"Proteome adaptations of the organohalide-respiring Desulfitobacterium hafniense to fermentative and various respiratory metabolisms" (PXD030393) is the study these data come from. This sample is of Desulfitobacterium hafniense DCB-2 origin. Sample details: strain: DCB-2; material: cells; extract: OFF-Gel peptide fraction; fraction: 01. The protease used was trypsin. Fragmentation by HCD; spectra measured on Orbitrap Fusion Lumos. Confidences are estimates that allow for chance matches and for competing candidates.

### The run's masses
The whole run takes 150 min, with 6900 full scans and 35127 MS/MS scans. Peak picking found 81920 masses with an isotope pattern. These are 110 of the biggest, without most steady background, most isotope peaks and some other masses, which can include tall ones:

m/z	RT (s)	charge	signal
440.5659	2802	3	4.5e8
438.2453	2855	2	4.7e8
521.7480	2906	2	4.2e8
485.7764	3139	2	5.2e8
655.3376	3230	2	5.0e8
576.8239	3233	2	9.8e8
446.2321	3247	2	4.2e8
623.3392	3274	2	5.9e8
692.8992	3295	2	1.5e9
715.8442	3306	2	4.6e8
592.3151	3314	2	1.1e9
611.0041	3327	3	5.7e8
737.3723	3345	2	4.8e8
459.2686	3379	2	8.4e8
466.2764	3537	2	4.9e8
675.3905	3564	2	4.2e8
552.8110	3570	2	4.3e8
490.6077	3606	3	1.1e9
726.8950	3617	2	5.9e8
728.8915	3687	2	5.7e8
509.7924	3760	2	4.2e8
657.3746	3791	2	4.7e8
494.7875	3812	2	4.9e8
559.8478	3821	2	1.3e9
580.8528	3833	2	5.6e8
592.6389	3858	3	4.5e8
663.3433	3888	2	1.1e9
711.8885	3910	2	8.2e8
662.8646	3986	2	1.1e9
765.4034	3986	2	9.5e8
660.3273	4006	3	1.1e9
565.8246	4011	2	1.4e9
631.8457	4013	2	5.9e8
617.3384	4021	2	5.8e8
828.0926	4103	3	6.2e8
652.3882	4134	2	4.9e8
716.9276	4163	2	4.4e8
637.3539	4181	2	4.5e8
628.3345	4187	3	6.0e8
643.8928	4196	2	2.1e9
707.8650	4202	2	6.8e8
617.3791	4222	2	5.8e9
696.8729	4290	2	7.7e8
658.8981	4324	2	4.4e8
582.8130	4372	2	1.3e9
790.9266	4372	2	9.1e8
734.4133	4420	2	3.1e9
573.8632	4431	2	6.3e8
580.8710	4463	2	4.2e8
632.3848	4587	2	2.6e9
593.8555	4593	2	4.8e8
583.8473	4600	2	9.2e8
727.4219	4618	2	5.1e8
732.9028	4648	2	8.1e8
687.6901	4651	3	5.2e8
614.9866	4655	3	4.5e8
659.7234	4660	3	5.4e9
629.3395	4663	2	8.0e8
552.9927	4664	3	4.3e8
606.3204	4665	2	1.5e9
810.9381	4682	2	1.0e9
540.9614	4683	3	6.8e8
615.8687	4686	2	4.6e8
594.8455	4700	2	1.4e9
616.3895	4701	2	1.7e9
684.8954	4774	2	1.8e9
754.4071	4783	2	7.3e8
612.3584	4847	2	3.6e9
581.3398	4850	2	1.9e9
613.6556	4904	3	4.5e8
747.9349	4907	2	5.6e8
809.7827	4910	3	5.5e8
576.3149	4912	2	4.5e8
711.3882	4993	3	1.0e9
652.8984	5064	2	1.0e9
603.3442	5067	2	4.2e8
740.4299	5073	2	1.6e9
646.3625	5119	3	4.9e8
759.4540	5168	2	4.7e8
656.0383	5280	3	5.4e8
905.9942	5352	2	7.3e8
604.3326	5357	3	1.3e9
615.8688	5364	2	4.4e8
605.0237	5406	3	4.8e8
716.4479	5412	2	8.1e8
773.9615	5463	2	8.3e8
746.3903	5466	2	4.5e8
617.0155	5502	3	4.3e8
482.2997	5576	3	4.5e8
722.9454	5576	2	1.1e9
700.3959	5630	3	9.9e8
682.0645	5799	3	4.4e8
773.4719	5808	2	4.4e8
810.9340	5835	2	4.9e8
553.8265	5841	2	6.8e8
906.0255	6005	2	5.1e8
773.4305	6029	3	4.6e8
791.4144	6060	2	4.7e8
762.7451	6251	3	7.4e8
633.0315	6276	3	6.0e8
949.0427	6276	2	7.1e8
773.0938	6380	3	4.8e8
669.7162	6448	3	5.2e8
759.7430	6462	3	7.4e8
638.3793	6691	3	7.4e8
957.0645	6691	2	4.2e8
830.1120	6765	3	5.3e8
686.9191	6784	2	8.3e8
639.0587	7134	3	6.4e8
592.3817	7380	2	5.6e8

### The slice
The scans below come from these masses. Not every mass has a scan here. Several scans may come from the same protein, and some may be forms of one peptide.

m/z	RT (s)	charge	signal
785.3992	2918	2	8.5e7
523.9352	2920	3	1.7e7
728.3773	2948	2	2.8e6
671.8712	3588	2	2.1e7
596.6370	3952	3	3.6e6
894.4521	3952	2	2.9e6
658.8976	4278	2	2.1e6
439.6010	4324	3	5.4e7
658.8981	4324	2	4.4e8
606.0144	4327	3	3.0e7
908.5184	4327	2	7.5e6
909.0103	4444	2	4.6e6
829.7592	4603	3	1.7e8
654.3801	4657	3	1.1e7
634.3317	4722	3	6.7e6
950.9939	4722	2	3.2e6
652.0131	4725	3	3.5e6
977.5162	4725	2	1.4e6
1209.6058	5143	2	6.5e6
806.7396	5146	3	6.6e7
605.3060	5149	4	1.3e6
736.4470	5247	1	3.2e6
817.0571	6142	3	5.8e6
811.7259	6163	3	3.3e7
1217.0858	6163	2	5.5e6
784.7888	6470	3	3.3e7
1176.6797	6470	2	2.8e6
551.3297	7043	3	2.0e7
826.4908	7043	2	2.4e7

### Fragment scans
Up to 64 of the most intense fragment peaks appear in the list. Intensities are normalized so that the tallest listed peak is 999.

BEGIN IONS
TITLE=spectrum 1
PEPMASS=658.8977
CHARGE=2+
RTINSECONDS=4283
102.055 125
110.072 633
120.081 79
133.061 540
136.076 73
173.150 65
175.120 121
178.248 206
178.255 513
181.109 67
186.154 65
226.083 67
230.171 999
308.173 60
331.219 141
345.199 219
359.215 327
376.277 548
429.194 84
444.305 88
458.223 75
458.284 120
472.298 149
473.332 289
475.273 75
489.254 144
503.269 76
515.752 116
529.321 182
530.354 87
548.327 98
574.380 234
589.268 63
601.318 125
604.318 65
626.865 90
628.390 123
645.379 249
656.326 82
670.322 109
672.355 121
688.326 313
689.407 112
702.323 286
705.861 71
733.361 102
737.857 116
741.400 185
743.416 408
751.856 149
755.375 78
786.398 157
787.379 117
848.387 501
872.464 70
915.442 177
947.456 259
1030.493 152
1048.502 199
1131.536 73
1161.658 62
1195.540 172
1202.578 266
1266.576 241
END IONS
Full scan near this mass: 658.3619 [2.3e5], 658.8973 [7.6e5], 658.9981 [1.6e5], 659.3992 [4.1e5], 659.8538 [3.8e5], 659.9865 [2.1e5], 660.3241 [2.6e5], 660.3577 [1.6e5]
Best match: (+229.16)-ELGVDTPK(+229.16)
Estimated probability: 0.99
Source protein: Carbon monoxide dehydrogenase (Dhaf_2798, B8FXA3)
Ions assigned:
m/z 102.055: immonium E
m/z 230.171: cleaved tag
m/z 331.219: a1
m/z 359.215: b1
m/z 376.277: y1
m/z 444.305: a2
m/z 472.298: b2
m/z 473.332: y2
m/z 529.321: b3
m/z 574.380: y3
m/z 628.390: b4
m/z 689.407: y4
m/z 743.416: b5

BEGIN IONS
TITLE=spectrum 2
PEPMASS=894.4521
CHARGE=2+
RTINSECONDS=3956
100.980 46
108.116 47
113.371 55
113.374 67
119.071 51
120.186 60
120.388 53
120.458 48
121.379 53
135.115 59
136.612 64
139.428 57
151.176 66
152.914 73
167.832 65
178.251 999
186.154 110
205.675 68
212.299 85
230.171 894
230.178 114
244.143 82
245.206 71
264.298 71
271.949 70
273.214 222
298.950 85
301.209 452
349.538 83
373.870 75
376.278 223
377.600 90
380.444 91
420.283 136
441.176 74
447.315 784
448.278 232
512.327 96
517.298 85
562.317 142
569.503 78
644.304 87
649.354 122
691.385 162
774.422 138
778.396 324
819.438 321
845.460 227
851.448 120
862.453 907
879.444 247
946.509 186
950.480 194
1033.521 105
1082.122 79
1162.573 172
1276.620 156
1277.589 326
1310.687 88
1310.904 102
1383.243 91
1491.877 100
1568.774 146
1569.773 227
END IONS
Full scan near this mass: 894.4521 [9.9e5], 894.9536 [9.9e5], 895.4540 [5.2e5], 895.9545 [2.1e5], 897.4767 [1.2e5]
Best match: (+229.16)-AFNSETAM(+15.99)EDAK(+229.16)
Estimated probability: 0.99
Source protein: Carbon monoxide dehydrogenase (Dhaf_2798, B8FXA3)
Ions assigned:
m/z 230.171: cleaved tag
m/z 273.214: a1
m/z 301.209: b1
m/z 376.278: y1
m/z 420.283: a2
m/z 447.315: y2
m/z 448.278: b2
m/z 562.317: b3
m/z 649.354: b4
m/z 691.385: y4
m/z 774.422: y5-CH4SO
m/z 778.396: b5
m/z 845.460: y6-CH4SO
m/z 851.448: a6
m/z 862.453: p-CH4SO 2+
m/z 879.444: b6
m/z 946.509: y7-CH4SO
m/z 950.480: b7
m/z 1033.521: b8-CH4SO
m/z 1276.620: y10-CH4SO
m/z 1277.589: b10-CH4SO

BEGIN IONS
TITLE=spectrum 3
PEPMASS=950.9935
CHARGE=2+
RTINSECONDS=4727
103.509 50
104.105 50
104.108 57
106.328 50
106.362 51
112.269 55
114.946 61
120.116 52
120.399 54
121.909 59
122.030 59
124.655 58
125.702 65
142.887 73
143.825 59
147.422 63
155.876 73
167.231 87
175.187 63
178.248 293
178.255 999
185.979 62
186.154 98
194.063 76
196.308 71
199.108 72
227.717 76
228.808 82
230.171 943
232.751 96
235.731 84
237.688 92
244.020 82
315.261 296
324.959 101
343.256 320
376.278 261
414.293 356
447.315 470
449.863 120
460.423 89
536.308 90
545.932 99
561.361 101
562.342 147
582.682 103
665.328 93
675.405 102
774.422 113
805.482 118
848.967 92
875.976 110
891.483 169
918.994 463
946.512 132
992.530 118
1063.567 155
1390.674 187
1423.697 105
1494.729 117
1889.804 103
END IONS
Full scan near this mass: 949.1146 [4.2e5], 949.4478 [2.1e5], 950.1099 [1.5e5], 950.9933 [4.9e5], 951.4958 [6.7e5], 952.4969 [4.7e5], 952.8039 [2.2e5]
Compared with scan 2, this peptide measures about 113.08 Da heavier. Shared peaks include scan 2's y1 and y2. Shifted by that mass: scan 2's b1 to 414.293 (b2 here), b2 to 561.361 (b3 here), b3 to 675.405 (b4 here), b5 to 891.483 (b6 here), b6 to 992.530 (b7 here).
Best match: (+229.16)-LAFNSETAM(+15.99)EDAK(+229.16)
Estimated probability: 0.99
Source protein: Carbon monoxide dehydrogenase (Dhaf_2798, B8FXA3)
Ions assigned:
m/z 230.171: cleaved tag
m/z 315.261: a1
m/z 343.256: b1
m/z 376.278: y1
m/z 414.293: b2
m/z 447.315: y2
m/z 561.361: b3
m/z 562.342: y3
m/z 675.405: b4
m/z 774.422: y5-CH4SO
m/z 891.483: b6
m/z 918.994: p-CH4SO 2+
m/z 946.512: y7-CH4SO
m/z 992.530: b7
m/z 1063.567: b8
m/z 1390.674: b11-CH4SO
m/z 1423.697: y11-CH4SO
m/z 1494.729: y12-CH4SO

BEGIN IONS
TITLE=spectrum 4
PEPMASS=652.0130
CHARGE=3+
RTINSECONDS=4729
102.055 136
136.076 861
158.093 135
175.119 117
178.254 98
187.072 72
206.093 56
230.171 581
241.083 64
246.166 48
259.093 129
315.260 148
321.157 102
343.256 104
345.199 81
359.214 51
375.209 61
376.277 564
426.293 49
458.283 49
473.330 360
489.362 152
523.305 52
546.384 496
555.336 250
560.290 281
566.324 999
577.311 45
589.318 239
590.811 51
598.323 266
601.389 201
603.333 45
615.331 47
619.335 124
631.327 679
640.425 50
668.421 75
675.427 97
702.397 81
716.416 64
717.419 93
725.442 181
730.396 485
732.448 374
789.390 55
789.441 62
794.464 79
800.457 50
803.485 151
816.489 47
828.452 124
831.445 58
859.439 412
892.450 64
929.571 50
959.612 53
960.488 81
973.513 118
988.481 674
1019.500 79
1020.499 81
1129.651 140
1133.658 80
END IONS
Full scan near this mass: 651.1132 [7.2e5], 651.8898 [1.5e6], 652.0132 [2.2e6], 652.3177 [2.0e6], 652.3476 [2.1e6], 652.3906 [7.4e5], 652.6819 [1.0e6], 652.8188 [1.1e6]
Best match: (+229.16)-NSEAVEEYAGEGLK(+229.16)
Estimated probability: 0.99
Source protein: Carbon monoxide dehydrogenase (Dhaf_2798, B8FXA3)
Ions assigned:
m/z 102.055: immonium E
m/z 136.076: immonium Y
m/z 187.072: internal-GE
m/z 230.171: cleaved tag
m/z 241.083: internal-EE-H2O
m/z 259.093: internal-EE
m/z 376.277: y1
m/z 489.362: y2
m/z 546.384: y3
m/z 560.290: b3
m/z 603.333: a4
m/z 631.327: b4
m/z 675.427: y4
m/z 702.397: a5
m/z 730.396: b5
m/z 732.448: y5
m/z 803.485: y6
m/z 831.445: a6
m/z 859.439: b6
m/z 960.488: a7
m/z 988.481: b7

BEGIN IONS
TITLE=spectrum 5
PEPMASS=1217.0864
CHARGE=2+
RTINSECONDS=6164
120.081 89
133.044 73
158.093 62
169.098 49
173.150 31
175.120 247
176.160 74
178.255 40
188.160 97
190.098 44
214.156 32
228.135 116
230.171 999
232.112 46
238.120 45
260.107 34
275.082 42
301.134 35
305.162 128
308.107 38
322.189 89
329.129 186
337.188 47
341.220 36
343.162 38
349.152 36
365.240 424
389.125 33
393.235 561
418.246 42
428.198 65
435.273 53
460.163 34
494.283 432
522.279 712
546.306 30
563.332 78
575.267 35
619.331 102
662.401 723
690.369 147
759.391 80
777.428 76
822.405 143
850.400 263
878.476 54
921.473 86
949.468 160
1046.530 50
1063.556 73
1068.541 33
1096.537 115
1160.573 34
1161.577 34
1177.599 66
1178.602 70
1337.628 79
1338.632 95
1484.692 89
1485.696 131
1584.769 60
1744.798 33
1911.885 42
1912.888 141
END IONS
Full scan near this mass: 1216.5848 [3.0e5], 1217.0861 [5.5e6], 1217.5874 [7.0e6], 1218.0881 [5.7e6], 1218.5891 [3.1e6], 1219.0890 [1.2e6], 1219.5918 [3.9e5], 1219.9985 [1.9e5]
Best match: (+229.16)-YEPAC(+57.02)VFC(+57.02)NNATDVQIFR
Estimated probability: 0.99
Source protein: Transcriptional regulator, AbrB family (Dhaf_0065, B8FY29)
Ions assigned:
m/z 120.081: immonium F
m/z 133.044: immonium C(cam)
m/z 158.093: y1-NH3
m/z 169.098: internal-PA
m/z 175.120: y1
m/z 228.135: internal-VQ
m/z 230.171: cleaved tag
m/z 232.112: internal-C(+57.02)V-CO
m/z 260.107: internal-C(+57.02)V
m/z 275.082: internal-C(+57.02)N
m/z 305.162: y2-NH3
m/z 308.107: internal-FC(+57.02)
m/z 322.189: y2
m/z 329.129: internal-PAC(+57.02)
m/z 341.220: internal-VQI
m/z 343.162: internal-DVQ
m/z 365.240: a1
m/z 389.125: internal-C(+57.02)NN
m/z 393.235: b1
m/z 418.246: y3-NH3
m/z 428.198: internal-PAC(+57.02)V
m/z 435.273: y3
m/z 460.163: internal-C(+57.02)NNA
m/z 494.283: a2
m/z 522.279: b2
m/z 546.306: y4-NH3
m/z 563.332: y4
m/z 575.267: internal-PAC(+57.02)VF
m/z 619.331: b3
m/z 662.401: y5
m/z 690.369: b4
m/z 777.428: y6
m/z 822.405: a5
m/z 850.400: b5
m/z 878.476: y7
m/z 921.473: a6
m/z 949.468: b6
m/z 1046.530: y9-NH3
m/z 1063.556: y9
m/z 1068.541: a7
m/z 1096.537: b7
m/z 1160.573: y10-NH3
m/z 1161.577: y10-NH3 isotope
m/z 1177.599: y10
m/z 1178.602: y10 isotope
m/z 1337.628: y11
m/z 1338.632: y11 isotope
m/z 1484.692: y12
m/z 1485.696: y12 isotope
m/z 1911.885: y16

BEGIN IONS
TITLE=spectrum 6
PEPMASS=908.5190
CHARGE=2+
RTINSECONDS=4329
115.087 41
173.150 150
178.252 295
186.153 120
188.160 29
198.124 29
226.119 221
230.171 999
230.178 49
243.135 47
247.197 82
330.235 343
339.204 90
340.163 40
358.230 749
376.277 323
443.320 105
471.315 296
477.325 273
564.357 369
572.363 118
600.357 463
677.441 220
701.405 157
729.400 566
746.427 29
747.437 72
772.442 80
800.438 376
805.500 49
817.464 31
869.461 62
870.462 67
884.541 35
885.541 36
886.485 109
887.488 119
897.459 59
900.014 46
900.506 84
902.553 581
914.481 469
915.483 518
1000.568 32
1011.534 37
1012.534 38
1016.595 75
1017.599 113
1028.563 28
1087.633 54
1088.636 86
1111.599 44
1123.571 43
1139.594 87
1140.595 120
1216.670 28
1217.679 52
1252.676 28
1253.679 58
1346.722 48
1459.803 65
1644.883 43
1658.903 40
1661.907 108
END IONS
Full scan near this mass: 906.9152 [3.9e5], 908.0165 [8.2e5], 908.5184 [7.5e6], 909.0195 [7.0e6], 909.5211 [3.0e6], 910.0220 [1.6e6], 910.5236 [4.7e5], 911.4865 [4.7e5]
Best match: (+229.16)-QLEEANPQLSTK(+229.16)
Estimated probability: 0.99
Source protein: Carbon monoxide dehydrogenase (Dhaf_2798, B8FXA3)
Ions assigned:
m/z 198.124: internal-PQ-CO
m/z 226.119: internal-PQ
m/z 230.171: cleaved tag
m/z 243.135: internal-LE
m/z 330.235: a1
m/z 339.204: internal-PQL
m/z 340.163: internal-NPQ
m/z 358.230: b1
m/z 376.277: y1
m/z 443.320: a2
m/z 471.315: b2
m/z 477.325: y2
m/z 564.357: y3
m/z 572.363: a3
m/z 600.357: b3
m/z 677.441: y4
m/z 701.405: a4
m/z 729.400: b4
m/z 772.442: a5
m/z 800.438: b5
m/z 805.500: y5
m/z 884.541: y6-H2O
m/z 885.541: y6-H2O isotope
m/z 886.485: a6
m/z 887.488: a6 isotope
m/z 897.459: b6-NH3
m/z 902.553: y6
m/z 914.481: b6
m/z 915.483: b6 isotope
m/z 1011.534: b7
m/z 1012.534: b7 isotope
m/z 1016.595: y7
m/z 1087.633: y8
m/z 1111.599: a8
m/z 1139.594: b8
m/z 1140.595: b8 isotope
m/z 1216.670: y9
m/z 1252.676: b9

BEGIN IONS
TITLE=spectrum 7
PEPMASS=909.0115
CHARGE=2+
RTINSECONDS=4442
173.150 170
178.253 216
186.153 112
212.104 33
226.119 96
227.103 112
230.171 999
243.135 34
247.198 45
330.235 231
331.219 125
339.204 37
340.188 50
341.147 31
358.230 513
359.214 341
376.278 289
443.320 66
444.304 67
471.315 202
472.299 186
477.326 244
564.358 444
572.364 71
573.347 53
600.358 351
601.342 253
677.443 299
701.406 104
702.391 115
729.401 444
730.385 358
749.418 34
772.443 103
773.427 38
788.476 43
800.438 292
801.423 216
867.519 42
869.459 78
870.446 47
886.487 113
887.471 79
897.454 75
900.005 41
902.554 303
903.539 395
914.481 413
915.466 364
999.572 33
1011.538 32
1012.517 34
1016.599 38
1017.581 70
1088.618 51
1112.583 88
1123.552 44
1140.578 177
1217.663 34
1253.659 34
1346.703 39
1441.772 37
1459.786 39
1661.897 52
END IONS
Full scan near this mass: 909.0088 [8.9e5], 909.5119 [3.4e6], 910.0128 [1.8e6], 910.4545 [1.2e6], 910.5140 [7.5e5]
Relative to scan 6, this peptide measures about 0.98 Da heavier. The peaks in common include that scan's b3, b4, b5, y1, y2, y3, y4 and y6. Shifted by that mass: that scan's b6 to 915.466, b7 to 1012.517, b8 to 1140.578, b9 to 1253.659, y7 to 1017.581.
Best match: (+229.16)-QLEEAN(+0.98)PQLSTK(+229.16)
Estimated probability: 0.50
Alternative assignments: (+229.16)-QLEEANPQ(+0.98)LSTK(+229.16), 0.40
The doubt is over which residue is modified.
Source protein: Carbon monoxide dehydrogenase (Dhaf_2798, B8FXA3)
Ions assigned, assuming the first:
m/z 226.119: internal-PQ
m/z 230.171: cleaved tag
m/z 243.135: internal-LE
m/z 330.235: a1
m/z 339.204: internal-PQL
m/z 341.147: internal-N(+0.98)PQ
m/z 358.230: b1
m/z 376.278: y1
m/z 443.320: a2
m/z 471.315: b2
m/z 477.326: y2
m/z 564.358: y3
m/z 572.364: a3
m/z 600.358: b3
m/z 677.443: y4
m/z 701.406: a4
m/z 729.401: b4
m/z 772.443: a5
m/z 788.476: y5-NH3
m/z 800.438: b5
m/z 887.471: a6
m/z 897.454: b6-H2O
m/z 900.005: p-H2O 2+
m/z 902.554: y6
m/z 915.466: b6
m/z 999.572: y7-H2O
m/z 1012.517: b7
m/z 1017.581: y7
m/z 1088.618: y8
m/z 1112.583: a8
m/z 1123.552: b8-NH3
m/z 1140.578: b8
m/z 1217.663: y9
m/z 1253.659: b9
m/z 1346.703: y10
m/z 1441.772: y11-H2O
m/z 1459.786: y11

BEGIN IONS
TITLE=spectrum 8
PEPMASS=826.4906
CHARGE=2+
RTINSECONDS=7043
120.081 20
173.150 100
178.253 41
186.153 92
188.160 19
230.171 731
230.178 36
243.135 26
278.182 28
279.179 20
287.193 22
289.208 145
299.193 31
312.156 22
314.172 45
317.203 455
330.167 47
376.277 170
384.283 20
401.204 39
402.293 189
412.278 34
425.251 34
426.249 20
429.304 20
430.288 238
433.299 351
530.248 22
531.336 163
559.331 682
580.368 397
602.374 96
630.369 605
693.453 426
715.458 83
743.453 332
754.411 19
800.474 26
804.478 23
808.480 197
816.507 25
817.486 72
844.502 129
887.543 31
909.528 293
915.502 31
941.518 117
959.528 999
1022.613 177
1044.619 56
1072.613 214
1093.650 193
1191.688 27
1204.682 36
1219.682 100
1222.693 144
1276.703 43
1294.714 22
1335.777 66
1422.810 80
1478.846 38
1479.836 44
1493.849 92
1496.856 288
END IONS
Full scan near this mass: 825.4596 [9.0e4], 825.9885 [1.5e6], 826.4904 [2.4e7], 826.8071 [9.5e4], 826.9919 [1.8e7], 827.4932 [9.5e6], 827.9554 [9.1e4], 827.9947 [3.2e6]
Best match: (+229.16)-SIEALTDIFGK(+229.16)
Estimated probability: 0.99
Source protein: Carbon monoxide dehydrogenase (Dhaf_2798, B8FXA3)
Ions assigned:
m/z 120.081: immonium F
m/z 230.171: cleaved tag
m/z 243.135: internal-IE
m/z 289.208: a1
m/z 312.156: internal-LTD-H2O
m/z 314.172: internal-IEA
m/z 317.203: b1
m/z 330.167: internal-LTD
m/z 376.277: y1
m/z 401.204: internal-ALTD
m/z 402.293: a2
m/z 412.278: b2-H2O
m/z 430.288: b2
m/z 433.299: y2
m/z 531.336: a3
m/z 559.331: b3
m/z 580.368: y3
m/z 602.374: a4
m/z 630.369: b4
m/z 693.453: y4
m/z 715.458: a5
m/z 743.453: b5
m/z 808.480: y5
m/z 816.507: a6
m/z 817.486: p-H2O 2+
m/z 844.502: b6
m/z 909.528: y6
m/z 941.518: b7-H2O
m/z 959.528: b7
m/z 1022.613: y7
m/z 1044.619: a8
m/z 1072.613: b8
m/z 1093.650: y8
m/z 1191.688: a9
m/z 1204.682: y9-H2O
m/z 1219.682: b9
m/z 1222.693: y9
m/z 1276.703: b10
m/z 1335.777: y10

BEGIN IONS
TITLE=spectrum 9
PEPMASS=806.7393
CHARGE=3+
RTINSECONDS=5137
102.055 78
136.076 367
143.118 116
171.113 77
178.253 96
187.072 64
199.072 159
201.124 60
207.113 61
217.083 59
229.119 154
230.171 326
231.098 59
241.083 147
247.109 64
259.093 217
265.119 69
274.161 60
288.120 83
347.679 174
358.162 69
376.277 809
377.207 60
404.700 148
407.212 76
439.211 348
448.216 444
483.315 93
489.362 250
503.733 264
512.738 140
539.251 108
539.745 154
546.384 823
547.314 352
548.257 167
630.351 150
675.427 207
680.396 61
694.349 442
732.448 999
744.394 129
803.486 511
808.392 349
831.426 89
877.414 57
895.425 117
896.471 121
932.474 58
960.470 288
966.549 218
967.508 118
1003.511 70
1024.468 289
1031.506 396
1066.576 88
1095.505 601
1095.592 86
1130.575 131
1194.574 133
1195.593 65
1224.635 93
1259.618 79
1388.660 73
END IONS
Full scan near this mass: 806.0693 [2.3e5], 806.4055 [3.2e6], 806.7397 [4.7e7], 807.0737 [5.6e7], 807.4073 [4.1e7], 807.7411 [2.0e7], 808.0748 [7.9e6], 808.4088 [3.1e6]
Compared with scan 4, the neutral mass is about 464.18 Da heavier. The peaks in common include scan 4's y1, y2, y3, y4, y5 and y6. Shifted by that mass: that scan's b3 to 1024.468 (b7 here), b4 to 1095.505 (b8 here), b5 to 1194.574 (b9 here).
Best match: (+229.16)-M(+15.99)GLM(+15.99)NSEAVEEYAGEGLK(+229.16)
Estimated probability: 0.99
Source protein: Carbon monoxide dehydrogenase (Dhaf_2798, B8FXA3)
Ions assigned:
m/z 102.055: immonium E
m/z 136.076: immonium Y
m/z 143.118: internal-GL-CO
m/z 171.113: internal-GL
m/z 187.072: internal-GE
m/z 199.072: internal-SE-H2O
m/z 201.124: internal-VE-CO
m/z 217.083: internal-SE
m/z 229.119: internal-VE
m/z 230.171: cleaved tag
m/z 231.098: internal-EE-CO
m/z 241.083: internal-EE-H2O
m/z 259.093: internal-EE
m/z 288.120: internal-SEA
m/z 358.162: internal-VEE
m/z 376.277: y1
m/z 377.207: b1
m/z 483.315: b3-CH4SO
m/z 489.362: y2
m/z 546.384: y3
m/z 547.314: b3
m/z 630.351: b4-CH4SO
m/z 675.427: y4
m/z 694.349: b4
m/z 732.448: y5
m/z 744.394: b5-CH4SO
m/z 803.486: y6
m/z 808.392: b5
m/z 831.426: b6-CH4SO
m/z 877.414: b6-H2O
m/z 895.425: b6
m/z 960.470: b7-CH4SO
m/z 966.549: y7
m/z 1024.468: b7
m/z 1031.506: b8-CH4SO
m/z 1095.505: b8
m/z 1095.592: y8
m/z 1130.575: b9-CH4SO
m/z 1194.574: b9
m/z 1224.635: y9
m/z 1259.618: b10-CH4SO
m/z 1388.660: b11-CH4SO

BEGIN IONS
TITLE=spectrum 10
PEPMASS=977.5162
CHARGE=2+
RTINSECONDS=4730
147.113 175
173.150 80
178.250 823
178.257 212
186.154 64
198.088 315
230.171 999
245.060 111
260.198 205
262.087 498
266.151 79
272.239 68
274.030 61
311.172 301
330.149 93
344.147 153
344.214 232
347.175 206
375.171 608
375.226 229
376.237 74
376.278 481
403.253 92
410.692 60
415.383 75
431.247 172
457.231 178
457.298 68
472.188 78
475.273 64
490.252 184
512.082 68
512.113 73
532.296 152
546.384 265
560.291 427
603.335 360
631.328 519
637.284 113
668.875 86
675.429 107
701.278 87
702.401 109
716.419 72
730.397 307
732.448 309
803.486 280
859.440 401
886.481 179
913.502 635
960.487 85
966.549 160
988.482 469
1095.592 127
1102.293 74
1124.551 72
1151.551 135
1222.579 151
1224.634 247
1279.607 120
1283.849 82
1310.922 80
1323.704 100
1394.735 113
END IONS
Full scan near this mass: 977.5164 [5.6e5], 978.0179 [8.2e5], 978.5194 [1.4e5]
Same neutral mass as scan 4, at another charge and at about the same time. Recurring here: that scan's b5, b6, b7, y1, y3, y4, y5 and y6.
Best match: (+229.16)-NSEAVEEYAGEGLK(+229.16)
Estimated probability: 0.99
Source protein: Carbon monoxide dehydrogenase (Dhaf_2798, B8FXA3)
Ions assigned:
m/z 230.171: cleaved tag
m/z 344.214: b1
m/z 376.278: y1
m/z 403.253: a2
m/z 431.247: b2
m/z 532.296: a3
m/z 546.384: y3
m/z 560.291: b3
m/z 603.335: a4
m/z 631.328: b4
m/z 675.429: y4
m/z 702.401: a5
m/z 730.397: b5
m/z 732.448: y5
m/z 803.486: y6
m/z 859.440: b6
m/z 960.487: a7
m/z 966.549: y7
m/z 988.482: b7
m/z 1095.592: y8
m/z 1151.551: b8
m/z 1222.579: b9
m/z 1224.634: y9
m/z 1279.607: b10
m/z 1323.704: y10
m/z 1394.735: y11

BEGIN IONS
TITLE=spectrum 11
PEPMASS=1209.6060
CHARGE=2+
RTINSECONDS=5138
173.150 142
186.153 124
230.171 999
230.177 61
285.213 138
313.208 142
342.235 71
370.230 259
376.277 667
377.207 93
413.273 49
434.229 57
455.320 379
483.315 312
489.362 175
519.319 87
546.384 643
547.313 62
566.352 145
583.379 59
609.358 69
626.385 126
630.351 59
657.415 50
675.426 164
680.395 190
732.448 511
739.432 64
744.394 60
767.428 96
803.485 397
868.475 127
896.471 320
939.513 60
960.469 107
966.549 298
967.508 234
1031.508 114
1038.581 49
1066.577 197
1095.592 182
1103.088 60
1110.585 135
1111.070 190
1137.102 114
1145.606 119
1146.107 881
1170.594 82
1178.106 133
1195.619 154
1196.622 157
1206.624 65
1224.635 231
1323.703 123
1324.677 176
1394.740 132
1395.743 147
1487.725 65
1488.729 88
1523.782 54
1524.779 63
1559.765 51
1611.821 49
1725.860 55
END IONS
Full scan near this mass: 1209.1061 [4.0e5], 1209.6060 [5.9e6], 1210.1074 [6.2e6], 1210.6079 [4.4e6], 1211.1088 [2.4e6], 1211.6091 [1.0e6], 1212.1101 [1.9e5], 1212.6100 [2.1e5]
Same neutral mass as scan 9, in a different charge state and at about the same time. The peaks in common include that scan's y2, y3, y4, y5, y6, y7, y8 and y9.
Best match: (+229.16)-M(+15.99)GLM(+15.99)NSEAVEEYAGEGLK(+229.16)
Estimated probability: 0.99
Source protein: Carbon monoxide dehydrogenase (Dhaf_2798, B8FXA3)
Ions assigned:
m/z 230.171: cleaved tag
m/z 370.230: b2-CH4SO
m/z 376.277: y1
m/z 377.207: b1
m/z 434.229: b2
m/z 483.315: b3-CH4SO
m/z 489.362: y2
m/z 519.319: a3
m/z 546.384: y3
m/z 547.313: b3
m/z 630.351: b4-CH4SO
m/z 657.415: y4-H2O
m/z 675.426: y4
m/z 732.448: y5
m/z 744.394: b5-CH4SO
m/z 803.485: y6
m/z 960.469: b7-CH4SO
m/z 966.549: y7
m/z 1031.508: b8-CH4SO
m/z 1095.592: y8
m/z 1206.624: y9-H2O
m/z 1224.635: y9
m/z 1323.703: y10
m/z 1394.740: y11
m/z 1395.743: y11 isotope
m/z 1523.782: y12
m/z 1524.779: y12 isotope

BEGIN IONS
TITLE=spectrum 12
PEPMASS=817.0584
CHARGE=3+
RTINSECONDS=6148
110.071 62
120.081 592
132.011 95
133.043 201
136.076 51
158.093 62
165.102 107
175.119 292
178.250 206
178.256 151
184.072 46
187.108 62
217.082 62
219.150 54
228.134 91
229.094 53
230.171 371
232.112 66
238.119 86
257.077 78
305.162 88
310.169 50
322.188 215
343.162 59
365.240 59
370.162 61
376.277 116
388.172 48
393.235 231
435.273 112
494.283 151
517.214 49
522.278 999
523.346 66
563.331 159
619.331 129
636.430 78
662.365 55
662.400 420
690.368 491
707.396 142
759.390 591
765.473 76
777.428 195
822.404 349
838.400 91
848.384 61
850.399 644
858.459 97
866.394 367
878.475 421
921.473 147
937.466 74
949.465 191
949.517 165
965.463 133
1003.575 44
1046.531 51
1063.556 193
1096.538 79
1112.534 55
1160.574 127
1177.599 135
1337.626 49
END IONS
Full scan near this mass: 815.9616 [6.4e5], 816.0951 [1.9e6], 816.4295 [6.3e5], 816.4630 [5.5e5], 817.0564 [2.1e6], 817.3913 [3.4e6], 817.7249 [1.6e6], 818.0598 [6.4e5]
Best match: none found

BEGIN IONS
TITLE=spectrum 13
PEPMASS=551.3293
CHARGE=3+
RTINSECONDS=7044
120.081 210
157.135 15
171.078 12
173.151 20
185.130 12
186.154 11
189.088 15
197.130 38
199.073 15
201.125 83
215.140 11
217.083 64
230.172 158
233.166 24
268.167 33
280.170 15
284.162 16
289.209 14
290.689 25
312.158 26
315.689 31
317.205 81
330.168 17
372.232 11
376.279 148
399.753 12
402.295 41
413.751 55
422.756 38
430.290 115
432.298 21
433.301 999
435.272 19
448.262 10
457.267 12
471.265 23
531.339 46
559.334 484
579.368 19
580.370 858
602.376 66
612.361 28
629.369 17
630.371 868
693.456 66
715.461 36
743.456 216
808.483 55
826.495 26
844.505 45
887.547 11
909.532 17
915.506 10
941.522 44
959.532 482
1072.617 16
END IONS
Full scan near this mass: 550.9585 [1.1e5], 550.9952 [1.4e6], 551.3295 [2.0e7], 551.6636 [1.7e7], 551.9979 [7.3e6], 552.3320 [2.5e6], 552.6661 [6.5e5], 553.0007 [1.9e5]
The same neutral mass as scan 8, in a different charge state and at about the same time. Shared peaks include that scan's b7, b8, y1, y2, y3, y4, y5 and y6.
Best match: (+229.16)-SIEALTDIFGK(+229.16)
Estimated probability: 0.99
Source protein: Carbon monoxide dehydrogenase (Dhaf_2798, B8FXA3)
Ions assigned:
m/z 120.081: immonium F
m/z 157.135: internal-AL-CO
m/z 185.130: internal-AL
m/z 189.088: internal-TD-CO
m/z 197.130: internal-LT-H2O
m/z 199.073: internal-TD-H2O
m/z 215.140: internal-LT
m/z 217.083: internal-TD
m/z 230.172: cleaved tag
m/z 289.209: a1
m/z 290.689: y3 2+
m/z 312.158: internal-LTD-H2O
m/z 317.205: b1
m/z 330.168: internal-LTD
m/z 376.279: y1
m/z 402.295: a2
m/z 430.290: b2
m/z 433.301: y2
m/z 531.339: a3
m/z 559.334: b3
m/z 580.370: y3
m/z 602.376: a4
m/z 612.361: b4-H2O
m/z 630.371: b4
m/z 693.456: y4
m/z 715.461: a5
m/z 743.456: b5
m/z 808.483: y5
m/z 826.495: b6-H2O
m/z 844.505: b6
m/z 909.532: y6
m/z 941.522: b7-H2O
m/z 959.532: b7
m/z 1072.617: b8

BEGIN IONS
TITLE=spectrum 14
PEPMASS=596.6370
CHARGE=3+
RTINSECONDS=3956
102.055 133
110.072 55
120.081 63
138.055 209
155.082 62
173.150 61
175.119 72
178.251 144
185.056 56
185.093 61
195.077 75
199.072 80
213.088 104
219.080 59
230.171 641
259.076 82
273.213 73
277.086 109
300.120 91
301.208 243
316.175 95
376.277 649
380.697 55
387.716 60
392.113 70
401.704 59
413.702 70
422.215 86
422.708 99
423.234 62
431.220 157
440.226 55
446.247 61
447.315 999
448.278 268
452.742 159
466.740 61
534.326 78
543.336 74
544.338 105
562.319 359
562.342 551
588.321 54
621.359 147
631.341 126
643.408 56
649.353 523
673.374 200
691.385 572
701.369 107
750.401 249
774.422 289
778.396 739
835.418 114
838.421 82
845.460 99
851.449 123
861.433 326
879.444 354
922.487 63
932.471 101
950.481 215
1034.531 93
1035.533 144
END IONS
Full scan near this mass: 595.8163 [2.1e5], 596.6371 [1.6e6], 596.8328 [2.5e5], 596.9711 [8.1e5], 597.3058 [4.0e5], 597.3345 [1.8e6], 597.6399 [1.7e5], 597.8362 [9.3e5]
Same neutral mass as scan 2, in a different charge state and at about the same time. Shared peaks include that scan's b3, b4, b5, b6, b7, y1, y2 and y4.
Best match: (+229.16)-AFNSETAM(+15.99)EDAK(+229.16)
Estimated probability: 0.99
Source protein: Carbon monoxide dehydrogenase (Dhaf_2798, B8FXA3)
Ions assigned:
m/z 102.055: immonium E
m/z 120.081: immonium F
m/z 219.080: internal-AM(+15.99)
m/z 230.171: cleaved tag
m/z 259.076: internal-M(+15.99)E-H2O
m/z 273.213: a1
m/z 277.086: internal-M(+15.99)E
m/z 301.208: b1
m/z 376.277: y1
m/z 392.113: internal-M(+15.99)ED
m/z 447.315: y2
m/z 448.278: b2
m/z 534.326: a3
m/z 562.319: b3
m/z 562.342: y3
m/z 621.359: a4
m/z 631.341: b4-H2O
m/z 649.353: b4
m/z 673.374: y4-H2O
m/z 691.385: y4
m/z 750.401: a5
m/z 774.422: y5-CH4SO
m/z 778.396: b5
m/z 838.421: y5
m/z 845.460: y6-CH4SO
m/z 851.449: a6
m/z 861.433: b6-H2O
m/z 879.444: b6
m/z 922.487: a7
m/z 932.471: b7-H2O
m/z 950.481: b7

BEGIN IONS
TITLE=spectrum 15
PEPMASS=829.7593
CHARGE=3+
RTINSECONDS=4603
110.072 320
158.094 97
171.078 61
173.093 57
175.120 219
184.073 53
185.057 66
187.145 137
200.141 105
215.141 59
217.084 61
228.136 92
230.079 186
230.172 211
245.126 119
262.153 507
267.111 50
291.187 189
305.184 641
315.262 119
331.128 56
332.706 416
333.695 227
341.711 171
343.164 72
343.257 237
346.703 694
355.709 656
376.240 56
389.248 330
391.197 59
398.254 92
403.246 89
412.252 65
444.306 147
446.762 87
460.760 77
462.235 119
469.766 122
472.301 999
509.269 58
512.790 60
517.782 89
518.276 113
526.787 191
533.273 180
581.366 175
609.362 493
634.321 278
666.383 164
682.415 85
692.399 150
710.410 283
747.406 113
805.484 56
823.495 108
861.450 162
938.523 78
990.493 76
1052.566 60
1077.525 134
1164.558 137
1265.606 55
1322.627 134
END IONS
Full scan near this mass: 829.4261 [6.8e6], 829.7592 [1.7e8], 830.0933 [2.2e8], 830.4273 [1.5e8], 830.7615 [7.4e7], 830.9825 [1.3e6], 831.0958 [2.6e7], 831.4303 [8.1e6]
Best match: no reliable match

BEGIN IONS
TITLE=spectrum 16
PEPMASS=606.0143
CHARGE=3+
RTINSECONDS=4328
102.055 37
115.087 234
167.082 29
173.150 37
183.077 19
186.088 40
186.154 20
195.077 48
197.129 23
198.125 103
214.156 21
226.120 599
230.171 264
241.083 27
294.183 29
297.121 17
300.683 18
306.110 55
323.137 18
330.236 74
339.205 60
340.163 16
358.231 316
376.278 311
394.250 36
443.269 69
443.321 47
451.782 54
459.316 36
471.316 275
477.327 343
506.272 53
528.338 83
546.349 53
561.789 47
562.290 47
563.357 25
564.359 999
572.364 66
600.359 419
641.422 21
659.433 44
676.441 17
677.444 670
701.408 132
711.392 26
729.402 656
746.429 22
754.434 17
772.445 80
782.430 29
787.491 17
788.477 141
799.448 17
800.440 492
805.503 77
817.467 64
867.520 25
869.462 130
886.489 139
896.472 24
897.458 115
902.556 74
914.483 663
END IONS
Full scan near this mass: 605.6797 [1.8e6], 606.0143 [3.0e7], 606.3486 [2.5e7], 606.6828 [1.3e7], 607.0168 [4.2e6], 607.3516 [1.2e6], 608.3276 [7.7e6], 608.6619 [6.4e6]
Same neutral mass as scan 6, in a different charge state and at about the same time. Recurring here: that scan's b5, b6, y1, y2, y3, y4, y5 and y6.
Best match: (+229.16)-QLEEANPQLSTK(+229.16)
Estimated probability: 0.99
Source protein: Carbon monoxide dehydrogenase (Dhaf_2798, B8FXA3)
Ions assigned:
m/z 102.055: immonium E
m/z 186.088: internal-AN
m/z 198.125: internal-PQ-CO
m/z 226.120: internal-PQ
m/z 230.171: cleaved tag
m/z 330.236: a1
m/z 339.205: internal-PQL
m/z 340.163: internal-NPQ
m/z 358.231: b1
m/z 376.278: y1
m/z 394.250: y5-H2O 2+
m/z 443.269: y6-NH3 2+
m/z 443.321: a2
m/z 451.782: y6 2+
m/z 459.316: y2-H2O
m/z 471.316: b2
m/z 477.327: y2
m/z 546.349: y3-H2O
m/z 564.359: y3
m/z 572.364: a3
m/z 600.359: b3
m/z 659.433: y4-H2O
m/z 677.444: y4
m/z 701.408: a4
m/z 711.392: b4-H2O
m/z 729.402: b4
m/z 772.445: a5
m/z 782.430: b5-H2O
m/z 787.491: y5-H2O
m/z 788.477: y5-NH3
m/z 800.440: b5
m/z 805.503: y5
m/z 886.489: a6
m/z 896.472: b6-H2O
m/z 897.458: b6-NH3
m/z 902.556: y6
m/z 914.483: b6

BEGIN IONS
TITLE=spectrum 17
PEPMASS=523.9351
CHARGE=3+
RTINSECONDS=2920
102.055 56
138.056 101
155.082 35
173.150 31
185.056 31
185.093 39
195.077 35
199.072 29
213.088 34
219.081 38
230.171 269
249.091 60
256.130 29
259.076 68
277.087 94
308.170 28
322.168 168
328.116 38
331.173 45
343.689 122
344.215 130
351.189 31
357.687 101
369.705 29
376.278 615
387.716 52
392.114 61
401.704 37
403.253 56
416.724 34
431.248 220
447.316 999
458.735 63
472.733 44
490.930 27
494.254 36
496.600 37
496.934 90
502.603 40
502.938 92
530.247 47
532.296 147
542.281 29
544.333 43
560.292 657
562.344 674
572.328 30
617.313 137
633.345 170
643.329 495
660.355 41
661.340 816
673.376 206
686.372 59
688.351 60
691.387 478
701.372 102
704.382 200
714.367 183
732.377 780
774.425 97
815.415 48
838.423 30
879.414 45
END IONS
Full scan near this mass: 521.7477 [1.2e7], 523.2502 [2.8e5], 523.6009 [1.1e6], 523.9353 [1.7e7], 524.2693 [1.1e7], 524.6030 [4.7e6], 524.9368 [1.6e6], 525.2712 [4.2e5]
Against scan 14, this peptide measures about 218.11 Da lighter. Shared peaks include scan 14's y1, y2, y3, y4 and y5. Shifted by that mass: scan 14's b3 to 344.215 (b1 here), b4 to 431.248 (b2 here), b5 to 560.292 (b3 here), b6 to 661.340 (b4 here), b7 to 732.377 (b5 here).
Best match: (+229.16)-NSETAM(+15.99)EDAK(+229.16)
Estimated probability: 0.99
Source protein: Carbon monoxide dehydrogenase (Dhaf_2798, B8FXA3)
Ions assigned:
m/z 102.055: immonium E
m/z 219.081: internal-AM(+15.99)
m/z 230.171: cleaved tag
m/z 249.091: internal-M(+15.99)E-CO
m/z 259.076: internal-M(+15.99)E-H2O
m/z 277.087: internal-M(+15.99)E
m/z 344.215: b1
m/z 376.278: y1
m/z 392.114: internal-M(+15.99)ED
m/z 403.253: a2
m/z 431.248: b2
m/z 447.316: y2
m/z 502.603: p-CH4SO 3+
m/z 532.296: a3
m/z 542.281: b3-H2O
m/z 544.333: y3-H2O
m/z 560.292: b3
m/z 562.344: y3
m/z 633.345: a4
m/z 643.329: b4-H2O
m/z 661.340: b4
m/z 673.376: y4-H2O
m/z 691.387: y4
m/z 704.382: a5
m/z 714.367: b5-H2O
m/z 732.377: b5
m/z 774.425: y5-CH4SO
m/z 815.415: b6-CH4SO
m/z 838.423: y5
m/z 879.414: b6

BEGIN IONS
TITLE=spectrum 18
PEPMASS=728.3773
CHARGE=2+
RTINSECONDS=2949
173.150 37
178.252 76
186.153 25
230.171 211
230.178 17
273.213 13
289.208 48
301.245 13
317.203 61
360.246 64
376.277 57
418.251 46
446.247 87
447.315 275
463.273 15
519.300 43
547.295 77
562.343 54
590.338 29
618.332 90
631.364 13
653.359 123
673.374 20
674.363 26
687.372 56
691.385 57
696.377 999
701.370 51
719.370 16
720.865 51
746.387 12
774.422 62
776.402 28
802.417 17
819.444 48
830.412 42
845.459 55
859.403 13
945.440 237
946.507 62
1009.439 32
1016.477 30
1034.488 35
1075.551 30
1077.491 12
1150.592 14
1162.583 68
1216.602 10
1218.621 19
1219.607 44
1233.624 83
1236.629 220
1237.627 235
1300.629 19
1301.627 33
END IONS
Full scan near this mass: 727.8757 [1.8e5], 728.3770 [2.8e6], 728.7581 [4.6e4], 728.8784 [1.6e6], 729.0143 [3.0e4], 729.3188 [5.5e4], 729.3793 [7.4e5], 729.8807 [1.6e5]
Relative to scan 17, the neutral mass is about 114.04 Da lighter. The peaks in common include that scan's y1, y2, y3 and y4. Shifted by that mass: that scan's b2 to 317.203 (b1 here), b3 to 446.247 (b2 here), b4 to 547.295 (b3 here), b5 to 618.332 (b4 here).
Best match: (+229.16)-SETAM(+15.99)EDAK(+229.16)
Estimated probability: 0.99
Source protein: Carbon monoxide dehydrogenase (Dhaf_2798, B8FXA3)
Ions assigned:
m/z 230.171: cleaved tag
m/z 289.208: a1
m/z 317.203: b1
m/z 376.277: y1
m/z 418.251: a2
m/z 446.247: b2
m/z 447.315: y2
m/z 519.300: a3
m/z 547.295: b3
m/z 562.343: y3
m/z 590.338: a4
m/z 618.332: b4
m/z 673.374: y4-H2O
m/z 674.363: y4-NH3
m/z 691.385: y4
m/z 696.377: p-CH4SO 2+
m/z 701.370: b5-CH4SO
m/z 719.370: p-H2O 2+
m/z 774.422: y5-CH4SO
m/z 830.412: b6-CH4SO
m/z 845.459: y6-CH4SO
m/z 945.440: b7-CH4SO
m/z 946.507: y7-CH4SO
m/z 1009.439: b7
m/z 1016.477: b8-CH4SO
m/z 1075.551: y8-CH4SO

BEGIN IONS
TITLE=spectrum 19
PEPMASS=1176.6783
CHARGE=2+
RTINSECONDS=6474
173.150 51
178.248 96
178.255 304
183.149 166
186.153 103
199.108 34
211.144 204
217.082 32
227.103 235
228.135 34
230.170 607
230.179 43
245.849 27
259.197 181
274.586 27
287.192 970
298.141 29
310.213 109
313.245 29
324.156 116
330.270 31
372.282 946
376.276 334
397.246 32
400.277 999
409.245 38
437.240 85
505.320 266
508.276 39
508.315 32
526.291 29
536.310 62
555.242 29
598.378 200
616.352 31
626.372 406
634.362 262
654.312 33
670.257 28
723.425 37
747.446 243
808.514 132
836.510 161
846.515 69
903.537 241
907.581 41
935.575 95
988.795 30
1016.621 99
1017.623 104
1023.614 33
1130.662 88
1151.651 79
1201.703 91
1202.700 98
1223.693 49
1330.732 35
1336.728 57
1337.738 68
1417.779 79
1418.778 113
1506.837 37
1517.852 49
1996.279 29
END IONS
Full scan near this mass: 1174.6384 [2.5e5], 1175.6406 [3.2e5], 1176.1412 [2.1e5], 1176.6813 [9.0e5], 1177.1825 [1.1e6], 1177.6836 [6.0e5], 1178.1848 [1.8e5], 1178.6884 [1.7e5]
Best match: (+229.16)-GIPEPIVSEANLGVIEEK(+229.16)
Estimated probability: 0.99
Source protein: Carbon monoxide dehydrogenase (Dhaf_2798, B8FXA3)
Ions assigned:
m/z 183.149: internal-IP-CO
m/z 199.108: internal-PE-CO
m/z 211.144: internal-IP
m/z 217.082: internal-SE
m/z 227.103: internal-PE
m/z 228.135: internal-NL
m/z 230.170: cleaved tag
m/z 259.197: a1
m/z 287.192: b1
m/z 310.213: internal-PIV
m/z 324.156: internal-PEP
m/z 372.282: a2
m/z 376.276: y1
m/z 397.246: internal-PIVS
m/z 400.277: b2
m/z 437.240: internal-IPEP
m/z 505.320: y2
m/z 526.291: internal-PIVSE
m/z 536.310: internal-PEPIV
m/z 598.378: a4
m/z 616.352: y3-H2O
m/z 626.372: b4
m/z 634.362: y3
m/z 723.425: b5
m/z 747.446: y4
m/z 808.514: a6
m/z 836.510: b6
m/z 846.515: y5
m/z 903.537: y6
m/z 907.581: a7
m/z 935.575: b7
m/z 1016.621: y7
m/z 1017.623: y7 isotope
m/z 1130.662: y8
m/z 1151.651: b9
m/z 1201.703: y9
m/z 1202.700: y9 isotope
m/z 1330.732: y10
m/z 1336.728: b11
m/z 1337.738: b11 isotope
m/z 1417.779: y11
m/z 1418.778: y11 isotope
m/z 1506.837: b13

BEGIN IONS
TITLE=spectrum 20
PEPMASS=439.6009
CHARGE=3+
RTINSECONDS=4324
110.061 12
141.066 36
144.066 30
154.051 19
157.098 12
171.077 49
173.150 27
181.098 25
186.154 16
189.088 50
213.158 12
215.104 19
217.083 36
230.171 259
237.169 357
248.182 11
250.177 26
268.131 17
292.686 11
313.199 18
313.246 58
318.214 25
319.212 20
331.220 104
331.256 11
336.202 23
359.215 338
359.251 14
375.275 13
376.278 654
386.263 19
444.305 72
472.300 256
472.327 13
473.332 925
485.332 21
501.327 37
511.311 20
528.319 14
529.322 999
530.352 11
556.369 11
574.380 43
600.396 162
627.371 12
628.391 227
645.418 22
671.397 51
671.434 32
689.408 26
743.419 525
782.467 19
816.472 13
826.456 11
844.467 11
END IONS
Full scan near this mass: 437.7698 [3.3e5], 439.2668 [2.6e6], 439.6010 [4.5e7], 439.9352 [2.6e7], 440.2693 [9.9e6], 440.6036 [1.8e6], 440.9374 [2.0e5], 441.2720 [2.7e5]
Same neutral mass as scan 1, at another charge. The peaks in common include that scan's b2, b3, b4, b5, y1, y2, y3 and y4.
Best match: (+229.16)-ELGVDTPK(+229.16)
Estimated probability: 0.99
Source protein: Carbon monoxide dehydrogenase (Dhaf_2798, B8FXA3)
Ions assigned:
m/z 157.098: internal-GV
m/z 189.088: internal-DT-CO
m/z 215.104: internal-VD
m/z 217.083: internal-DT
m/z 230.171: cleaved tag
m/z 237.169: y2 2+
m/z 331.220: a1
m/z 336.202: y4-H2O 2+
m/z 359.215: b1
m/z 359.251: y1-NH3
m/z 376.278: y1
m/z 444.305: a2
m/z 472.300: b2
m/z 473.332: y2
m/z 501.327: a3
m/z 511.311: b3-H2O
m/z 529.322: b3
m/z 556.369: y3-H2O
m/z 574.380: y3
m/z 600.396: a4
m/z 628.391: b4
m/z 671.397: y4-H2O
m/z 689.408: y4
m/z 743.419: b5
m/z 816.472: a6
m/z 826.456: b6-H2O
m/z 844.467: b6

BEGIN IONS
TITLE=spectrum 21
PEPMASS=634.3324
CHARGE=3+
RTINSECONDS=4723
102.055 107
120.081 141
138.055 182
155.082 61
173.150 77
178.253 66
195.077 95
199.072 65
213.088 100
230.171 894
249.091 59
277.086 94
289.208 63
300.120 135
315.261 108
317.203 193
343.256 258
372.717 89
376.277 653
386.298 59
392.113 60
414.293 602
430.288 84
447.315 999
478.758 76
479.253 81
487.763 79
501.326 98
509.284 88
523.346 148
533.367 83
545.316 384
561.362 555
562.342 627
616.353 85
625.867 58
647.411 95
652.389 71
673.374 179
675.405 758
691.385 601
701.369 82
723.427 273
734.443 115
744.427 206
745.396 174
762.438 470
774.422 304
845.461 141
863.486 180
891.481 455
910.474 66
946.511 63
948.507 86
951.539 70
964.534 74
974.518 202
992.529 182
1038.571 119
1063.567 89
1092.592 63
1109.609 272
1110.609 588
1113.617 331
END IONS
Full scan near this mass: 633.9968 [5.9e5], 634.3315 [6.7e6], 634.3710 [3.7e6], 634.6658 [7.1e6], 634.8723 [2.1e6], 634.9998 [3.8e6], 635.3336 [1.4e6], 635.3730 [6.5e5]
The same neutral mass as scan 3, in a different charge state and at about the same time. The peaks in common include scan 3's b3, b4, b6, b7, b8, y1, y2 and y3.
Best match: (+229.16)-LAFNSETAM(+15.99)EDAK(+229.16)
Estimated probability: 0.99
Source protein: Carbon monoxide dehydrogenase (Dhaf_2798, B8FXA3)
Ions assigned:
m/z 102.055: immonium E
m/z 120.081: immonium F
m/z 230.171: cleaved tag
m/z 249.091: internal-M(+15.99)E-CO
m/z 277.086: internal-M(+15.99)E
m/z 315.261: a1
m/z 343.256: b1
m/z 376.277: y1
m/z 386.298: a2
m/z 392.113: internal-M(+15.99)ED
m/z 414.293: b2
m/z 430.288: y2-NH3
m/z 447.315: y2
m/z 533.367: a3
m/z 545.316: y3-NH3
m/z 561.362: b3
m/z 562.342: y3
m/z 647.411: a4
m/z 673.374: y4-H2O
m/z 675.405: b4
m/z 691.385: y4
m/z 734.443: a5
m/z 744.427: b5-H2O
m/z 762.438: b5
m/z 774.422: y5-CH4SO
m/z 845.461: y6-CH4SO
m/z 863.486: a6
m/z 891.481: b6
m/z 946.511: y7-CH4SO
m/z 964.534: a7
m/z 974.518: b7-H2O
m/z 992.529: b7
m/z 1063.567: b8

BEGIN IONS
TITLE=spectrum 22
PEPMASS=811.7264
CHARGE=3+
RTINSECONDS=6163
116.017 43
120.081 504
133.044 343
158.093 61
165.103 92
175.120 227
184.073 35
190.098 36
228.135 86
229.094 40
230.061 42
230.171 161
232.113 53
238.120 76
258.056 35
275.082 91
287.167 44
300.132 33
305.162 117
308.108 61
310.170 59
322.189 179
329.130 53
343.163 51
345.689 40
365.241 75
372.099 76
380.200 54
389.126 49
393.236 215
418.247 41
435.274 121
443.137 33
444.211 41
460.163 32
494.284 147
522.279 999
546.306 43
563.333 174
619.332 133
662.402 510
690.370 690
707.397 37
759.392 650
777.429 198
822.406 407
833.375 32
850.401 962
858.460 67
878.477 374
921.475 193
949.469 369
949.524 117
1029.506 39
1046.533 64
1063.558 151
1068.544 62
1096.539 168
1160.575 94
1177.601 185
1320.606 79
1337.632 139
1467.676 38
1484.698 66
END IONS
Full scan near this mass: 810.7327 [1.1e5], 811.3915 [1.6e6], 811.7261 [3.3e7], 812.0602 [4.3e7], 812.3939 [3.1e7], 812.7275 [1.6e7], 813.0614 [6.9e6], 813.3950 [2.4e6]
Same neutral mass as scan 5, at another charge and at about the same time. The peaks in common include that scan's y4, y5, y6, y7, y9, y10, y11 and y12.
Best match: (+229.16)-YEPAC(+57.02)VFC(+57.02)NNATDVQIFR
Estimated probability: 0.99
Source protein: Transcriptional regulator, AbrB family (Dhaf_0065, B8FY29)
Ions assigned:
m/z 120.081: immonium F
m/z 133.044: immonium C(cam)
m/z 158.093: y1-NH3
m/z 175.120: y1
m/z 228.135: internal-VQ
m/z 229.094: internal-NN
m/z 230.171: cleaved tag
m/z 275.082: internal-C(+57.02)N
m/z 300.132: internal-NNA
m/z 305.162: y2-NH3
m/z 308.108: internal-FC(+57.02)
m/z 322.189: y2
m/z 329.130: internal-PAC(+57.02)
m/z 343.163: internal-DVQ
m/z 365.241: a1
m/z 389.126: internal-C(+57.02)NN
m/z 393.236: b1
m/z 418.247: y3-NH3
m/z 435.274: y3
m/z 444.211: internal-TDVQ
m/z 460.163: internal-C(+57.02)NNA
m/z 494.284: a2
m/z 522.279: b2
m/z 546.306: y4-NH3
m/z 563.333: y4
m/z 619.332: b3
m/z 662.402: y5
m/z 690.370: b4
m/z 777.429: y6
m/z 822.406: a5
m/z 850.401: b5
m/z 878.477: y7
m/z 921.475: a6
m/z 949.469: b6
m/z 949.524: y8
m/z 1046.533: y9-NH3
m/z 1063.558: y9
m/z 1068.544: a7
m/z 1096.539: b7
m/z 1160.575: y10-NH3
m/z 1177.601: y10
m/z 1320.606: y11-NH3
m/z 1337.632: y11
m/z 1467.676: y12-NH3
m/z 1484.698: y12

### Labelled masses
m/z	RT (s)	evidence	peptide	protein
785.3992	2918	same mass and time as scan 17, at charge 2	(+229.16)-NSETAM(+15.99)EDAK(+229.16)	Carbon monoxide dehydrogenase (B8FXA3)
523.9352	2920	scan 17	(+229.16)-NSETAM(+15.99)EDAK(+229.16)	Carbon monoxide dehydrogenase (B8FXA3)
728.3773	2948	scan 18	(+229.16)-SETAM(+15.99)EDAK(+229.16)	Carbon monoxide dehydrogenase (B8FXA3)
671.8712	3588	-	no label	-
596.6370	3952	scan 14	(+229.16)-AFNSETAM(+15.99)EDAK(+229.16)	Carbon monoxide dehydrogenase (B8FXA3)
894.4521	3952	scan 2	(+229.16)-AFNSETAM(+15.99)EDAK(+229.16)	Carbon monoxide dehydrogenase (B8FXA3)
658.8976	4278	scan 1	(+229.16)-ELGVDTPK(+229.16)	Carbon monoxide dehydrogenase (B8FXA3)
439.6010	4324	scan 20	(+229.16)-ELGVDTPK(+229.16)	Carbon monoxide dehydrogenase (B8FXA3)
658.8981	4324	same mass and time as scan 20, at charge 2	(+229.16)-ELGVDTPK(+229.16)	Carbon monoxide dehydrogenase (B8FXA3)
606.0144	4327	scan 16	(+229.16)-QLEEANPQLSTK(+229.16)	Carbon monoxide dehydrogenase (B8FXA3)
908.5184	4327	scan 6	(+229.16)-QLEEANPQLSTK(+229.16)	Carbon monoxide dehydrogenase (B8FXA3)
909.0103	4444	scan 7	(+229.16)-QLEEAN(+0.98)PQLSTK(+229.16) (site uncertain)	Carbon monoxide dehydrogenase (B8FXA3)
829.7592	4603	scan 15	no label	-
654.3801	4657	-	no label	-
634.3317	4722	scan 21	(+229.16)-LAFNSETAM(+15.99)EDAK(+229.16)	Carbon monoxide dehydrogenase (B8FXA3)
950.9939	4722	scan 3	(+229.16)-LAFNSETAM(+15.99)EDAK(+229.16)	Carbon monoxide dehydrogenase (B8FXA3)
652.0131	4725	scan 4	(+229.16)-NSEAVEEYAGEGLK(+229.16)	Carbon monoxide dehydrogenase (B8FXA3)
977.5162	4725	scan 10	(+229.16)-NSEAVEEYAGEGLK(+229.16)	Carbon monoxide dehydrogenase (B8FXA3)
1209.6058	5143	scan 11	(+229.16)-M(+15.99)GLM(+15.99)NSEAVEEYAGEGLK(+229.16)	Carbon monoxide dehydrogenase (B8FXA3)
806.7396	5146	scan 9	(+229.16)-M(+15.99)GLM(+15.99)NSEAVEEYAGEGLK(+229.16)	Carbon monoxide dehydrogenase (B8FXA3)
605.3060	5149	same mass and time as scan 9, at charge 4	(+229.16)-M(+15.99)GLM(+15.99)NSEAVEEYAGEGLK(+229.16)	Carbon monoxide dehydrogenase (B8FXA3)
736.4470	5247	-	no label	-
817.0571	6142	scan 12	no label	-
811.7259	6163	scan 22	(+229.16)-YEPAC(+57.02)VFC(+57.02)NNATDVQIFR	Transcriptional regulator, AbrB family (B8FY29)
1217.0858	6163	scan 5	(+229.16)-YEPAC(+57.02)VFC(+57.02)NNATDVQIFR	Transcriptional regulator, AbrB family (B8FY29)
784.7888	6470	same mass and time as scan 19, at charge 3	(+229.16)-GIPEPIVSEANLGVIEEK(+229.16)	Carbon monoxide dehydrogenase (B8FXA3)
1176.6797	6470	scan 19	(+229.16)-GIPEPIVSEANLGVIEEK(+229.16)	Carbon monoxide dehydrogenase (B8FXA3)
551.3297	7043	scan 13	(+229.16)-SIEALTDIFGK(+229.16)	Carbon monoxide dehydrogenase (B8FXA3)
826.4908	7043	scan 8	(+229.16)-SIEALTDIFGK(+229.16)	Carbon monoxide dehydrogenase (B8FXA3)

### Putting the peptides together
- Scans 1, 2, 3, 4, 6, 7, 8, 9, 10, 11, 13, 14, 16, 17, 18, 19, 20 and 21: 10 peptides of Carbon monoxide dehydrogenase (Dhaf_2798, B8FXA3). These scans cover residues 256-273, 385-397, 429-439, 505-522, 527-538 and 564-571 of its 672 residues.